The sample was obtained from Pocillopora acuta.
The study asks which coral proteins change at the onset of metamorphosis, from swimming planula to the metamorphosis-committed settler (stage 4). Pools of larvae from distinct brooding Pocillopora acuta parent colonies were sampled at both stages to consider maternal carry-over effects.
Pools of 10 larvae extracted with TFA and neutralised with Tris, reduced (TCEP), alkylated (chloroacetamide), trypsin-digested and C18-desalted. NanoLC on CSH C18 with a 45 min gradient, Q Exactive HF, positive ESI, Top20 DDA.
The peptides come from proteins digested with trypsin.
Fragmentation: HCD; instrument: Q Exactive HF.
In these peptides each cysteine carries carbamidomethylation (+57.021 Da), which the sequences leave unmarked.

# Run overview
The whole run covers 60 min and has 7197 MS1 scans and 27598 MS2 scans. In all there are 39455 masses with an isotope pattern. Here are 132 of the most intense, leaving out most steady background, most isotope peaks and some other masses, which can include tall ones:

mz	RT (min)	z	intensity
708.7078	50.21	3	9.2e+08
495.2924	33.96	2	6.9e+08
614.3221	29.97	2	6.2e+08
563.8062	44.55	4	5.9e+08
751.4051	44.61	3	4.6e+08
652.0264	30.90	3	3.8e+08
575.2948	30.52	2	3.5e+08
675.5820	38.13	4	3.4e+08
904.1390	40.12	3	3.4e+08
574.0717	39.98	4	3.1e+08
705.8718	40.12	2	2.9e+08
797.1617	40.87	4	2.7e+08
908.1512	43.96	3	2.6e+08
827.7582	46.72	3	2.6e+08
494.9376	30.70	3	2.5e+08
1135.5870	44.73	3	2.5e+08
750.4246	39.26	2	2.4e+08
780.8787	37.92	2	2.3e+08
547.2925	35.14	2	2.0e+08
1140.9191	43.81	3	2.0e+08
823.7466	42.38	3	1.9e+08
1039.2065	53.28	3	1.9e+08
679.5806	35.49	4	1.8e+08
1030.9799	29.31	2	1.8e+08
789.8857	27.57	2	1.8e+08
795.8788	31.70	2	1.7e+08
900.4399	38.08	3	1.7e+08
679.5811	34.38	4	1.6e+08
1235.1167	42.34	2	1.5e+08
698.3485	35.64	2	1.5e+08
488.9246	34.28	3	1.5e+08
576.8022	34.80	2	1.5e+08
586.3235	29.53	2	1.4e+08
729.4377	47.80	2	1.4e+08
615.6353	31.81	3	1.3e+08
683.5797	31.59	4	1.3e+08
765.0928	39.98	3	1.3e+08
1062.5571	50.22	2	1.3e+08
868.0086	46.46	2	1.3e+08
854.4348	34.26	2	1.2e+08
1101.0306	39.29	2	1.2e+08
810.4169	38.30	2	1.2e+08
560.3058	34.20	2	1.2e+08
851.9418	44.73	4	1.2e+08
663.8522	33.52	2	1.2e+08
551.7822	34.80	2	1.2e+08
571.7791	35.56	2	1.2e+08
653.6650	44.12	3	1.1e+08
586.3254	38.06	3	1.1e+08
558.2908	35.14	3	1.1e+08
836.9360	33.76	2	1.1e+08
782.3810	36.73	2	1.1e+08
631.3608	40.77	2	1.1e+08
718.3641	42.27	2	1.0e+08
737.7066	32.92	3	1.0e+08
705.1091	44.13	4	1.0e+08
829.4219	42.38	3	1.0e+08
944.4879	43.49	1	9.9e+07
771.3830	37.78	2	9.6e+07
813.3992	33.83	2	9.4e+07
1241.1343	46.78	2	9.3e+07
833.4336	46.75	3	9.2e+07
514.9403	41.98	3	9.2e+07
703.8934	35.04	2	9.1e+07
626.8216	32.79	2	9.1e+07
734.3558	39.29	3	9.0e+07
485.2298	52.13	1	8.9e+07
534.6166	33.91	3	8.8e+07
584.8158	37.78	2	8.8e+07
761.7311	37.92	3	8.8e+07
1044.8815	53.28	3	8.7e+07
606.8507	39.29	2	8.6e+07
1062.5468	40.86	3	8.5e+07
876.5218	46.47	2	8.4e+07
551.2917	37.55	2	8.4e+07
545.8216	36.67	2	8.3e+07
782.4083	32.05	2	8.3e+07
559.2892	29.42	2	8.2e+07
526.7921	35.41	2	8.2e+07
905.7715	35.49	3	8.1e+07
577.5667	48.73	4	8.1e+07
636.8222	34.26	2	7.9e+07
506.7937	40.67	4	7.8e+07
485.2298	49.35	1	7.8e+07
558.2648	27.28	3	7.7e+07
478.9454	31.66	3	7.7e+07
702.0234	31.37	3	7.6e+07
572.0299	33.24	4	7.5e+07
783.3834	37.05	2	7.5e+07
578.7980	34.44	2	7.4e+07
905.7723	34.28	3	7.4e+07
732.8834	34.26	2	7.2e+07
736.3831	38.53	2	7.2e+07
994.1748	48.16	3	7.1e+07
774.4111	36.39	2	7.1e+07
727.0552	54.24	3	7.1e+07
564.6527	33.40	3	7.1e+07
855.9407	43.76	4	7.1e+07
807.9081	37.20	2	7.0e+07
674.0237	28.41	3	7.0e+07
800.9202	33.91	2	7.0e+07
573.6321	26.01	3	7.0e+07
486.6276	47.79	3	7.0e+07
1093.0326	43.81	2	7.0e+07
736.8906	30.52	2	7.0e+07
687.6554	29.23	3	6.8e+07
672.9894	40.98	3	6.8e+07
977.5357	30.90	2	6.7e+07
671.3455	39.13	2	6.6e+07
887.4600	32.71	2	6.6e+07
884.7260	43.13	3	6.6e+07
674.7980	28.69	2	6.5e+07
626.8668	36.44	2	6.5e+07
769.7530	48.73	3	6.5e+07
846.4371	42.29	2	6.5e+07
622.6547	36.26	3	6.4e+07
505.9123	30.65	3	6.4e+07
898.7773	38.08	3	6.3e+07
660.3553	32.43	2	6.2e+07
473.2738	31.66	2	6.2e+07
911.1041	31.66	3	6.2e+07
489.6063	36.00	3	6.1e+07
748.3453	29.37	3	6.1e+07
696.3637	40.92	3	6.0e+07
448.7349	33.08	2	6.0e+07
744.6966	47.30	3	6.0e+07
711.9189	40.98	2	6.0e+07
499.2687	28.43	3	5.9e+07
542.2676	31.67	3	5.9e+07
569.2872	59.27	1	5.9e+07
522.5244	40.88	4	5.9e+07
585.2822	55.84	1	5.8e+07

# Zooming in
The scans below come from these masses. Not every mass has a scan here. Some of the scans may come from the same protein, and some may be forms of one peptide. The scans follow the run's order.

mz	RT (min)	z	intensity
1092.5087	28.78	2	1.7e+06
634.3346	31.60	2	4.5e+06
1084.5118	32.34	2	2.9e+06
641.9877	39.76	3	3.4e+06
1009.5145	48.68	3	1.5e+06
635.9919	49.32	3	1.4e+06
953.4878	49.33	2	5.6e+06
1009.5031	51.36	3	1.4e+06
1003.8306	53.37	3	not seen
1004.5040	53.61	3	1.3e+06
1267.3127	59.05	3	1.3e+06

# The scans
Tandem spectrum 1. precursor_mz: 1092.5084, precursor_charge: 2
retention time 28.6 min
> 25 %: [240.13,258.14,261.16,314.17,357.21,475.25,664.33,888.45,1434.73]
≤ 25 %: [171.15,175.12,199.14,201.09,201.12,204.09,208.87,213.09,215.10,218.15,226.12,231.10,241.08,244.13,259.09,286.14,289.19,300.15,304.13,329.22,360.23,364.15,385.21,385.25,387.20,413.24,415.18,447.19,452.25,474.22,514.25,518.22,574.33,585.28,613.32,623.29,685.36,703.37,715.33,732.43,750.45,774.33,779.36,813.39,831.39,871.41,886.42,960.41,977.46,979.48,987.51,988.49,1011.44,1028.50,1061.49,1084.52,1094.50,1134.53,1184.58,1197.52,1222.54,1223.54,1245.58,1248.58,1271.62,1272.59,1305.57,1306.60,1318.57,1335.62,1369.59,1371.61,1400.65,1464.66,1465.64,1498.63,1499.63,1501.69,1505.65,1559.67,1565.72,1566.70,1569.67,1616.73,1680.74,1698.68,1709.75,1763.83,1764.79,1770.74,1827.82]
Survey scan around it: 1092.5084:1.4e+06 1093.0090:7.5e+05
What each peak is:
240.13 → b3-H2O
888.45 → y8
475.25 → y4
314.17 → internal VDV
261.16 → y2
258.14 → b3
357.21 → b4
1680.74 → y15
987.51 → y9
1335.62 → y12
703.37 → y6
1827.82 → y16
1565.72 → y14
360.23 → y3
1464.66 → y13
1271.62 → y12-CH4SO
574.33 → y5
329.22 → a4
831.39 → b8-H2O
1248.58 → y11
1134.53 → y10
1709.75 → b16
1318.57 → y12-NH3
1197.52 → b11
1184.58 → y11-CH4SO
244.13 → y2-NH3
685.36 → y6-H2O
871.41 → y8-NH3
364.15 → internal FDT
Candidates: {"GTVVFDTESNM(ox)VGQEVDVNK": "99%"}
From: Glycosyl hydrolase family 13 catalytic domain-containing protein (PMEA_00019214, A0AAU9X877, Pocillopora meandrina)

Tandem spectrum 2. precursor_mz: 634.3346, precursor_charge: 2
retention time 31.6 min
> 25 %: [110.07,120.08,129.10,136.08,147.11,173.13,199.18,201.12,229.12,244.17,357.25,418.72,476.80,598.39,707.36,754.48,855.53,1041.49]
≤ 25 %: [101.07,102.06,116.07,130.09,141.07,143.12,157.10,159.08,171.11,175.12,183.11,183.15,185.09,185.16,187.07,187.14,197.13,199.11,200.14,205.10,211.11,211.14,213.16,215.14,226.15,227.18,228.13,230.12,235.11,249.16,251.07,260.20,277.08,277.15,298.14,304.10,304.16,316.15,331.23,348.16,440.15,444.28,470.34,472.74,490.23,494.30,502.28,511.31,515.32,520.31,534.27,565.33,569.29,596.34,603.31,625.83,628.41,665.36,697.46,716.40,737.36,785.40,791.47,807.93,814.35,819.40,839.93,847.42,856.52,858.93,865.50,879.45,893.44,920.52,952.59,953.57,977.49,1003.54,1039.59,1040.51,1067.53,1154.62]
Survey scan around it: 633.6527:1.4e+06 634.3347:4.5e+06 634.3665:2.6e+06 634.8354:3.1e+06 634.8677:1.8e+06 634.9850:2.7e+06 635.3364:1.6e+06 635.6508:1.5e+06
What each peak is:
173.13 → a2
129.10 → y1-H2O
244.17 → y2
147.11 → y1
357.25 → y3
201.12 → b2
136.08 → Y immonium
130.09 → y1-NH3
102.06 → E immonium
625.83 → p-NH3++
183.11 → b2-H2O
1003.54 → y9-CH4SO
628.41 → y6
502.28 → y9-CH4SO++
791.47 → y7
226.15 → y2-H2O
920.52 → y8
1067.53 → y9
515.32 → y5
534.27 → y9++
249.16 → y5-H2O++
440.15 → internal M(ox)EY
348.16 → b3
847.42 → b8-CH4SO
444.28 → y4
Candidates: {"TVM(ox)EYLASIPK": "99%"}
From: Glycosyl hydrolase family 13 catalytic domain-containing protein (PMEA_00019214, A0AAU9X877, Pocillopora meandrina)
Likely interfering peptide: LDSPTGVGALPLK, 2+, precursor 634.37. Ions: b2 229.12, y2 260.20, b3 316.15, y4 470.34, y6 598.39, y7 697.46, y8 754.48, y9 855.53

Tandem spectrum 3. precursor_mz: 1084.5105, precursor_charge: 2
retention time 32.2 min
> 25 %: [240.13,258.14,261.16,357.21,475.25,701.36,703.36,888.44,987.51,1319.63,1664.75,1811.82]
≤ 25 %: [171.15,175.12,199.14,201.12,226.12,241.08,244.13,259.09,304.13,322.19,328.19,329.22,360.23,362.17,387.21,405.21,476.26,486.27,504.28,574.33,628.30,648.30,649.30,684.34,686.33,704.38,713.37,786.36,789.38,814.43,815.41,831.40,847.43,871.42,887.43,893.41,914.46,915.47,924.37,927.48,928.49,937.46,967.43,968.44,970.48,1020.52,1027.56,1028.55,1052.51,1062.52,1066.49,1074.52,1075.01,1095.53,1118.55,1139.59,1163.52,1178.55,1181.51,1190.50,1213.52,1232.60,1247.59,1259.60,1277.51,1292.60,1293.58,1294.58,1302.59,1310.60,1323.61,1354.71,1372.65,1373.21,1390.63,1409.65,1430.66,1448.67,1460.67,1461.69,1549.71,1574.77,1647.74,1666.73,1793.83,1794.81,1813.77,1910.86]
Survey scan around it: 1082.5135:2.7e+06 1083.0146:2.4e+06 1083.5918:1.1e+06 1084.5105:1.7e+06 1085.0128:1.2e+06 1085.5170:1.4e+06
Compared with scan 1, the neutral mass is about 16.00 Da lighter. Shared peaks include that scan's b4, y2, y3, y4, y5, y6, y8 and y9. Shifted by that mass: scan 1's b11 to 1181.51, y10 to 1118.55, y11 to 1232.60, y12 to 1319.63, y13 to 1448.67.
What each peak is:
888.44 → y8
240.13 → b3-H2O
475.25 → y4
258.14 → b3
1319.63 → y12
987.51 → y9
261.16 → y2
1811.82 → y16
703.36 → y6
1664.75 → y15
357.21 → b4
1549.71 → y14
1118.55 → y10
1232.60 → y11
574.33 → y5
1448.67 → y13
360.23 → y3
199.14 → internal VV
329.22 → a4
1181.51 → b11
171.15 → internal VV-CO
244.13 → y2-NH3
871.42 → y8-NH3
1163.52 → b11-H2O
486.27 → b5-H2O
504.28 → b5
201.12 → internal TV
1302.59 → y12-NH3
686.33 → y6-NH3
1430.66 → y13-H2O
362.17 → internal VFD
970.48 → y9-NH3
Candidates: {"GTVVFDTESNMVGQEVDVNK": "99%"}
From: Glycosyl hydrolase family 13 catalytic domain-containing protein (PMEA_00019214, A0AAU9X877, Pocillopora meandrina)

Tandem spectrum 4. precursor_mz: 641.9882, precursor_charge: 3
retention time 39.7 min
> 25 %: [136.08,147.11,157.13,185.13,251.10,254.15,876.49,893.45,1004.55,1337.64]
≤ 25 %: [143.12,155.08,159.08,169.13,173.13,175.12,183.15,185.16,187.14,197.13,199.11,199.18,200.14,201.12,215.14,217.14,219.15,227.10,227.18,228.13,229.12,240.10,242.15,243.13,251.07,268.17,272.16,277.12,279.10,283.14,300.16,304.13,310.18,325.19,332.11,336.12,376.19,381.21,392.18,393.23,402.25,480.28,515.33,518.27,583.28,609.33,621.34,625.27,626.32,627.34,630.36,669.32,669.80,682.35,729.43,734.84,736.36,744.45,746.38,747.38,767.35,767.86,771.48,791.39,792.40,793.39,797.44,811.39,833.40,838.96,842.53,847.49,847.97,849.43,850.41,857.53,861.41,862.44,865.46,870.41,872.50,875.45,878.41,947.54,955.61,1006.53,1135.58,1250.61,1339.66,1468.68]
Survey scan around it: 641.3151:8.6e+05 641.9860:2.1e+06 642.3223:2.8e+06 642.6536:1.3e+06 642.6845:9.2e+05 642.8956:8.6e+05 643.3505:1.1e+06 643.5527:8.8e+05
What each peak is:
157.13 → a2
136.08 → Y immonium
893.45 → y7
254.15 → internal IGT-H2O
185.13 → b2
1337.64 → y11
147.11 → y1
734.84 → y12++
746.38 → y6
669.32 → y11++
870.41 → y15++
272.16 → internal IGT
310.18 → y2
242.15 → b3
1006.53 → y8
791.39 → y13++
1250.61 → y10
609.33 → y5
1468.68 → y12
381.21 → y3
1135.58 → y9
480.28 → y4
875.45 → y7-H2O
300.16 → internal EVA
861.41 → y15-H2O++
332.11 → internal SDE
325.19 → b4-H2O
833.40 → y14-NH3++
Candidates: {"AIGTLMSDEIFHEVAYK": "99%"}
From: Anion exchange protein (pdam_00009357, A0A3M6TXN0, Pocillopora damicornis)

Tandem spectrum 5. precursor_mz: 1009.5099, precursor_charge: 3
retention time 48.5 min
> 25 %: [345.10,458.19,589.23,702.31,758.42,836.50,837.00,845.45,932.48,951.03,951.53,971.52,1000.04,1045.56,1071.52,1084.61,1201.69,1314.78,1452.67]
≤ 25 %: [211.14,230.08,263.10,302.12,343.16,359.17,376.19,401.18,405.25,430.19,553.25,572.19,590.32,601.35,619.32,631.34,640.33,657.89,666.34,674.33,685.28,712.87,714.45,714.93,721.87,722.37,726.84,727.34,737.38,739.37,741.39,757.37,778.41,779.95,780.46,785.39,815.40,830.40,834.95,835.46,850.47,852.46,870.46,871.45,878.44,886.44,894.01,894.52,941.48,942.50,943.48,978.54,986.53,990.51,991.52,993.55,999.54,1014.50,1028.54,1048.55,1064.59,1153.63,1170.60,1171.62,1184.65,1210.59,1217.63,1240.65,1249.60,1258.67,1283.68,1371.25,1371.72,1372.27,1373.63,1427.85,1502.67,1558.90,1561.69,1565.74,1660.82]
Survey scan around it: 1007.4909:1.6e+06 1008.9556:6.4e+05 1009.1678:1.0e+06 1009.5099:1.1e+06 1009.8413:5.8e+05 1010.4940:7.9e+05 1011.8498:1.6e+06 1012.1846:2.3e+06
What each peak is:
1210.59 → y11
1064.59 → b10
850.47 → b8
619.32 → y6
737.38 → b7
553.25 → b5
666.34 → b6
1373.63 → y12
1561.69 → y14
Candidates: {"HAMNVLALTLPGM(ox)VSTYYGEEIGMLNGK as its M+1 isotope": "20%", "HAMNVLALTLP(ox)GMVSTYYGEEIGMLNGK as its M+1 isotope": "10%"}
These differ only in where the modification sits.
From: Glycosyl hydrolase family 13 catalytic domain-containing protein (PMEA_00019214, A0AAU9X877, Pocillopora meandrina), if the peptide is right

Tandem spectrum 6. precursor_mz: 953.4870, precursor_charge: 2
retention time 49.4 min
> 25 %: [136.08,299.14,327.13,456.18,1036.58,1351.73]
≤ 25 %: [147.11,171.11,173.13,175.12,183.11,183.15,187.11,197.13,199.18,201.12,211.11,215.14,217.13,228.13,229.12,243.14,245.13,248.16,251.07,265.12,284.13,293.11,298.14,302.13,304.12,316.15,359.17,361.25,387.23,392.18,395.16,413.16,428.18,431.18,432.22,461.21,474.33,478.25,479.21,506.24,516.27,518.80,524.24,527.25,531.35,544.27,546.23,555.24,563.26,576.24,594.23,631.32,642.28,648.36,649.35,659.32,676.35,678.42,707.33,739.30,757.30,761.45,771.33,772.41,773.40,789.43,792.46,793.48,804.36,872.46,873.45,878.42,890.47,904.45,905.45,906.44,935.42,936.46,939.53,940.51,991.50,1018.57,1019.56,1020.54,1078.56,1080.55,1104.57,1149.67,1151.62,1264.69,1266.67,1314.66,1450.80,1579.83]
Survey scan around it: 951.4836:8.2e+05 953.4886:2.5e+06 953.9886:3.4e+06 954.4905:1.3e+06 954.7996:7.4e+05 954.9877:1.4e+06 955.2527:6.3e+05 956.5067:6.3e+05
What each peak is:
1036.58 → y9
299.14 → a2
327.13 → b2
456.18 → b3
136.08 → Y immonium
1351.73 → y12
293.11 → internal YE
676.35 → internal PFNFGL
1149.67 → y10
531.35 → y5
359.17 → internal PFN
678.42 → y6
792.46 → y7
1450.80 → y13
1264.69 → y11
392.18 → internal YEV
201.12 → internal EV-CO
555.24 → b4
431.18 → internal EVSD
248.16 → y2
229.12 → internal EV
1579.83 → y14
757.30 → b6
361.25 → y3
1019.56 → y9-NH3
939.53 → y8
506.24 → internal PFNF
563.26 → internal PFNFG
316.15 → internal EVS
1018.57 → y9-H2O
527.25 → a4
479.21 → internal YEVS
147.11 → y1
298.14 → internal EVS-H2O
211.11 → internal EV-H2O
302.13 → internal VSD
428.18 → a3
642.28 → b5
245.13 → internal PF
432.22 → internal NFGL
474.33 → y4
265.12 → internal YE-CO
739.30 → b6-H2O
217.13 → internal PF-CO
215.14 → internal IT
187.11 → internal VS
171.11 → internal GL
284.13 → internal VSD-H2O
197.13 → internal IT-H2O
518.80 → y9++
Candidates: {"YYEVSDIPFNFGLITK": "99%"}
From: Glycosyl hydrolase family 13 catalytic domain-containing protein (PMEA_00019214, A0AAU9X877, Pocillopora meandrina)

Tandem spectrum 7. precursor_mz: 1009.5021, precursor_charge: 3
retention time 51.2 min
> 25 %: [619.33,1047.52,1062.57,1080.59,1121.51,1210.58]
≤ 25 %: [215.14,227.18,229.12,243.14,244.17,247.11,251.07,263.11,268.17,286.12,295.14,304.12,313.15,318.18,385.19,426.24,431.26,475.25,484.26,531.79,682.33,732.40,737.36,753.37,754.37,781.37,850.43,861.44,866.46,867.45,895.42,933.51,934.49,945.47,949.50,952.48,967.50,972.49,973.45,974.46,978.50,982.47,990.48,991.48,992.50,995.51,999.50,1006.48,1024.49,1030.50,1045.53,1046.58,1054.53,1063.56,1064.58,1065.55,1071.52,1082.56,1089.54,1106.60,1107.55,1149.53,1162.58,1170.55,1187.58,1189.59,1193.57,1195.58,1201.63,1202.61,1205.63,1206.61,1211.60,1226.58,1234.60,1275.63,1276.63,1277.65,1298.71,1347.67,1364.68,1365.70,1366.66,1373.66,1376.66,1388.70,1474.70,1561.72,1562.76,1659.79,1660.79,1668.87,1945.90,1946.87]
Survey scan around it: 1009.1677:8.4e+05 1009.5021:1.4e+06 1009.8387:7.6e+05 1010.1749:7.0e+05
What each peak is:
1080.59 → b10
1062.57 → b10-H2O
1047.52 → y10
1210.58 → y11
619.33 → y6
949.50 → b9-H2O
475.25 → b9-H2O++
1063.56 → b10-NH3
753.37 → b7
967.50 → b9
385.19 → internal PGMV
682.33 → b6
866.46 → b8
1561.72 → y14
1373.66 → y12
531.79 → b10-H2O++
286.12 → internal PGM
318.18 → y3
991.48 → y9 iso1
1347.67 → b13-H2O
1365.70 → b13
1474.70 → y13
1660.79 → y15
1945.90 → y18
431.26 → y4
268.17 → internal LPG
990.48 → y9
732.40 → y7
861.44 → y8
972.49 → y9-H2O
973.45 → y18++
484.26 → b9++
1193.57 → y11-NH3
1195.58 → b22-NH3++
781.37 → y14++
1030.50 → y10-NH3
1071.52 → y20-H2O++
Candidates: {"HAM(ox)NVLALTLPGMVSTYYGEEIGMLNGK as its M+1 isotope": "95%"}
From: Glycosyl hydrolase family 13 catalytic domain-containing protein (PMEA_00019214, A0AAU9X877, Pocillopora meandrina)

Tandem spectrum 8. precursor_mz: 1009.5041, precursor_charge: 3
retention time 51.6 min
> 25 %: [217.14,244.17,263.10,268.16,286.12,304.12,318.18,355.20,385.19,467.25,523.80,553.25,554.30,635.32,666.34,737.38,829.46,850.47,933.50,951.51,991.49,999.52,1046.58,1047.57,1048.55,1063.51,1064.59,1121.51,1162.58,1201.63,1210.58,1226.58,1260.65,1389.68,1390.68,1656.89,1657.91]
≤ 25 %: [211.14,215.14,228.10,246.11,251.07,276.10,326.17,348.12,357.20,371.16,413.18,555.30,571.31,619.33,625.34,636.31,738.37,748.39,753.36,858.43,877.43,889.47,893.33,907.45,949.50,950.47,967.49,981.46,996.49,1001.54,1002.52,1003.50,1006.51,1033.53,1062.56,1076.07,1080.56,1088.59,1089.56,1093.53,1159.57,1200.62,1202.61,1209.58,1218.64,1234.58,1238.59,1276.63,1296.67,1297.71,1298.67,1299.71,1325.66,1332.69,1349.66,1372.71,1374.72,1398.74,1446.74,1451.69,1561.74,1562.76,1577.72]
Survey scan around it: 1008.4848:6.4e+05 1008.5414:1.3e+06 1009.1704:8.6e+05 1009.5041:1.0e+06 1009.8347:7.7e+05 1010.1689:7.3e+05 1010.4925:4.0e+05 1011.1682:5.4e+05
What each peak is:
1064.59 → b10
1046.58 → b10-H2O
933.50 → b9-H2O
951.51 → b9
737.38 → b7
1063.51 → y10
1047.57 → b10-NH3
635.32 → y6
1226.58 → y11
385.19 → internal PGMV
666.34 → b6
850.47 → b8
999.52 → y10-CH4SO
286.12 → internal PGM
467.25 → b9-H2O++
1162.58 → y11-CH4SO
318.18 → y3
523.80 → b10-H2O++
1201.63 → b12-NH3
268.16 → internal LPG
553.25 → b5
1577.72 → y14
877.43 → y8
748.39 → y7
1003.50 → p-NH3+++
1332.69 → b13-NH3
981.46 → y18++
Candidates: {"HAMNVLALTLPGMVSTYYGEEIGM(ox)LNGK as its M+1 isotope": "90%"}
From: Glycosyl hydrolase family 13 catalytic domain-containing protein (PMEA_00019214, A0AAU9X877, Pocillopora meandrina)

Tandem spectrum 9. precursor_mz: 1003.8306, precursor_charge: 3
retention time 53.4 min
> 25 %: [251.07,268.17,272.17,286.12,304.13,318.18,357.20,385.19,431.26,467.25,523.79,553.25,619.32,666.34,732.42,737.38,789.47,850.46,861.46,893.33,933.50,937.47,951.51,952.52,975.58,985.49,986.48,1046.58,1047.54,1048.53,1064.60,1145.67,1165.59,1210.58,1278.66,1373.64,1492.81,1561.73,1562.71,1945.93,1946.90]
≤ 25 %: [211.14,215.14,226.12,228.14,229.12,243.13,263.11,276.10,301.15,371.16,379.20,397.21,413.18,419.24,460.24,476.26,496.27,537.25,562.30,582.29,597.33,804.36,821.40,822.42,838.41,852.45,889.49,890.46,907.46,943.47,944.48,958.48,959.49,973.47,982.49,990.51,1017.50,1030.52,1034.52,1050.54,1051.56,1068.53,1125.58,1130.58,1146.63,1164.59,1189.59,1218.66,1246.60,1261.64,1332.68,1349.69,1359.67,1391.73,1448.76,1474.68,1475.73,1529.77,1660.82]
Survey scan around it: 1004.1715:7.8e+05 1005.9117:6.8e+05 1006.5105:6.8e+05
What each peak is:
1046.58 → b10-H2O
933.50 → b9-H2O
1064.60 → b10
1210.58 → y11
619.32 → y6
737.38 → b7
1278.66 → y24++
850.46 → b8
951.51 → b9
467.25 → b9-H2O++
1561.73 → y14
666.34 → b6
286.12 → internal PGM
385.19 → internal PGMV
523.79 → b10-H2O++
1373.64 → y12
1945.93 → y18
431.26 → y4
553.25 → b5
732.42 → y7
318.18 → y3
861.46 → y8
268.17 → internal LPG
1474.68 → y13
990.51 → y9
215.14 → internal LT
1448.76 → b14
1660.82 → y15
1218.66 → b12
973.47 → y18++
228.14 → internal LN
1349.69 → b13
476.26 → b9++
301.15 → y3-NH3
562.30 → y5
211.14 → internal LP
1332.68 → b13-NH3
243.13 → internal EI
Candidates: {"HAMNVLALTLPGMVSTYYGEEIGMLNGK": "99%"}
From: Glycosyl hydrolase family 13 catalytic domain-containing protein (PMEA_00019214, A0AAU9X877, Pocillopora meandrina)

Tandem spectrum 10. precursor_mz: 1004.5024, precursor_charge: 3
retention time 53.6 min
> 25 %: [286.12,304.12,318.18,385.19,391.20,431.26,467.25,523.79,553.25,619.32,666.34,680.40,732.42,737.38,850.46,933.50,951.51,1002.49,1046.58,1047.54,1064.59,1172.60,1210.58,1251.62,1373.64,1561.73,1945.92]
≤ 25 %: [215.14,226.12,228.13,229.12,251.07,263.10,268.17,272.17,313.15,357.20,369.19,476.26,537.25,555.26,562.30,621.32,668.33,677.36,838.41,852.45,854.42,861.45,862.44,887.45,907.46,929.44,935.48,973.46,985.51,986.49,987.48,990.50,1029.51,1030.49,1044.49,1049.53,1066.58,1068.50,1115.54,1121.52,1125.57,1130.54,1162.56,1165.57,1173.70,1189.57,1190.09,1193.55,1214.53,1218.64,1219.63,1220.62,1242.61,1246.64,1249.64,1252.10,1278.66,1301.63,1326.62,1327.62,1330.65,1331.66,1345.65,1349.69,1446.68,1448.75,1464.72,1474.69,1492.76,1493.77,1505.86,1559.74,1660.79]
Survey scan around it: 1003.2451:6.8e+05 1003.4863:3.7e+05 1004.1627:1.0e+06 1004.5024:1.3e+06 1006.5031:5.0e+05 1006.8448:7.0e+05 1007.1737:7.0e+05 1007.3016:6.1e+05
What each peak is:
1046.58 → b10-H2O
1064.59 → b10
933.50 → b9-H2O
1210.58 → y11
619.32 → y6
737.38 → b7
951.51 → b9
850.46 → b8
666.34 → b6
467.25 → b9-H2O++
286.12 → internal PGM
385.19 → internal PGMV
1561.73 → y14
553.25 → b5
318.18 → y3
523.79 → b10-H2O++
1373.64 → y12
431.26 → y4
1945.92 → y18
732.42 → y7
1172.60 → y22++
268.17 → internal LPG
990.50 → y9
973.46 → y18++
1474.69 → y13
861.45 → y8
1349.69 → b13
562.30 → y5
1448.75 → b14
1218.64 → b12
215.14 → internal LT
1030.49 → y10-NH3
1278.66 → y24++
476.26 → b9++
1660.79 → y15
1193.55 → y11-NH3
228.13 → internal LN
1130.54 → b21-H2O++
369.19 → b7++
1029.51 → y10-H2O
1220.62 → y23-NH3++
Candidates: {"HAMNVLALTLPGMVSTYYGEEIGMLNGK as its M+2 isotope": "99%"}
From: Glycosyl hydrolase family 13 catalytic domain-containing protein (PMEA_00019214, A0AAU9X877, Pocillopora meandrina)

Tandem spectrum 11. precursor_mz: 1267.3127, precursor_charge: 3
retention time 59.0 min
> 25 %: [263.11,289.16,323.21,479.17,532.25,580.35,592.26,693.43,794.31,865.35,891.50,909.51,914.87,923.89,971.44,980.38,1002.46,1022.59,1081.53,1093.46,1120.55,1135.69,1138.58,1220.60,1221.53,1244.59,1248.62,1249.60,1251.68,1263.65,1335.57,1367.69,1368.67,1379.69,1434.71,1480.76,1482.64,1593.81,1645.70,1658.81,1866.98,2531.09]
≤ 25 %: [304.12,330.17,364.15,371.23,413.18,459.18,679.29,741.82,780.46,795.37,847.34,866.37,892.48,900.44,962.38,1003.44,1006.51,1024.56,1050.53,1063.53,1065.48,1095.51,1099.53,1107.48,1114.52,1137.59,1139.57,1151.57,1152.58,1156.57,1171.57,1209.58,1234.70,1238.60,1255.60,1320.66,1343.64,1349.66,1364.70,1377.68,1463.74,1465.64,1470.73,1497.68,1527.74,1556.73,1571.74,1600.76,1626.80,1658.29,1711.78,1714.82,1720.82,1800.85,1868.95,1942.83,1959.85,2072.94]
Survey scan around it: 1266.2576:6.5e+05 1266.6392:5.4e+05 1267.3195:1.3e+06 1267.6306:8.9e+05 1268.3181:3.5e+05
What each peak is:
1434.71 → y25++
1263.65 → y22++
1002.46 → y8
532.25 → y4
1244.59 → y10
289.16 → y2
1368.67 → y24-H2O++
371.23 → b4
1714.82 → y30++
1343.64 → b13-NH3
1571.74 → y13
1006.51 → y17++
1600.76 → y28++
900.44 → y15++
1377.68 → y24++
1658.29 → y29++
1099.53 → y19++
1255.60 → b12-H2O
Candidates: {"GTVLLDM(ox)NANN(deam)LSQIADLVLDDLVNKNQLDQDNR as its M+1 isotope": "45%", "GTVLLDM(ox)NANNLSQ(deam)IADLVLDDLVNKNQLDQDNR as its M+1 isotope": "15%", "GTVLLDM(ox)NAN(deam)NLSQIADLVLDDLVNKNQLDQDNR as its M+1 isotope": "10%"}
From: Anion exchange protein (pdam_00009357, A0A3M6TXN0, Pocillopora damicornis), if the peptide is right

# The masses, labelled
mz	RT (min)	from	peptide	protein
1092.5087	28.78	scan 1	GTVVFDTESNM(ox)VGQEVDVNK	Glycosyl hydrolase family 13 catalytic domain-containing protein (A0AAU9X877)
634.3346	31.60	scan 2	TVM(ox)EYLASIPK	Glycosyl hydrolase family 13 catalytic domain-containing protein (A0AAU9X877)
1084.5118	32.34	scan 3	GTVVFDTESNMVGQEVDVNK	Glycosyl hydrolase family 13 catalytic domain-containing protein (A0AAU9X877)
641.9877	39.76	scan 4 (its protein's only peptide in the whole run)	AIGTLMSDEIFHEVAYK	Anion exchange protein (A0A3M6TXN0) (rests on one peptide)
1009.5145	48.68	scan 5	HAMNVLALTLPGM(ox)VSTYYGEEIGMLNGK as its M+1 isotope (only a guess)	Glycosyl hydrolase family 13 catalytic domain-containing protein (A0AAU9X877), if the peptide is right
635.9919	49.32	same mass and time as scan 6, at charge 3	YYEVSDIPFNFGLITK	Glycosyl hydrolase family 13 catalytic domain-containing protein (A0AAU9X877)
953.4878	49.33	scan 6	YYEVSDIPFNFGLITK	Glycosyl hydrolase family 13 catalytic domain-containing protein (A0AAU9X877)
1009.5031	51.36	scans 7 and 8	HAM(ox)NVLALTLPGMVSTYYGEEIGMLNGK as its M+1 isotope	Glycosyl hydrolase family 13 catalytic domain-containing protein (A0AAU9X877)
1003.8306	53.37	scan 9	HAMNVLALTLPGMVSTYYGEEIGMLNGK	Glycosyl hydrolase family 13 catalytic domain-containing protein (A0AAU9X877)
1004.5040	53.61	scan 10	HAMNVLALTLPGMVSTYYGEEIGMLNGK as its M+2 isotope	Glycosyl hydrolase family 13 catalytic domain-containing protein (A0AAU9X877)
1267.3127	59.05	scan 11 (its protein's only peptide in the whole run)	GTVLLDM(ox)NANN(deam)LSQIADLVLDDLVNKNQLDQDNR as its M+1 isotope (only a guess)	Anion exchange protein (A0A3M6TXN0), if the peptide is right (rests on one peptide)

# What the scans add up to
- Scans 1, 2, 3, 6, 7, 8, 9 and 10: 4 peptides of Glycosyl hydrolase family 13 catalytic domain-containing protein (PMEA_00019214, A0AAU9X877, Pocillopora meandrina). These scans cover residues 345-360, 375-385, 411-438 and 556-575 of its 596 residues. Scan 5 may belong here too.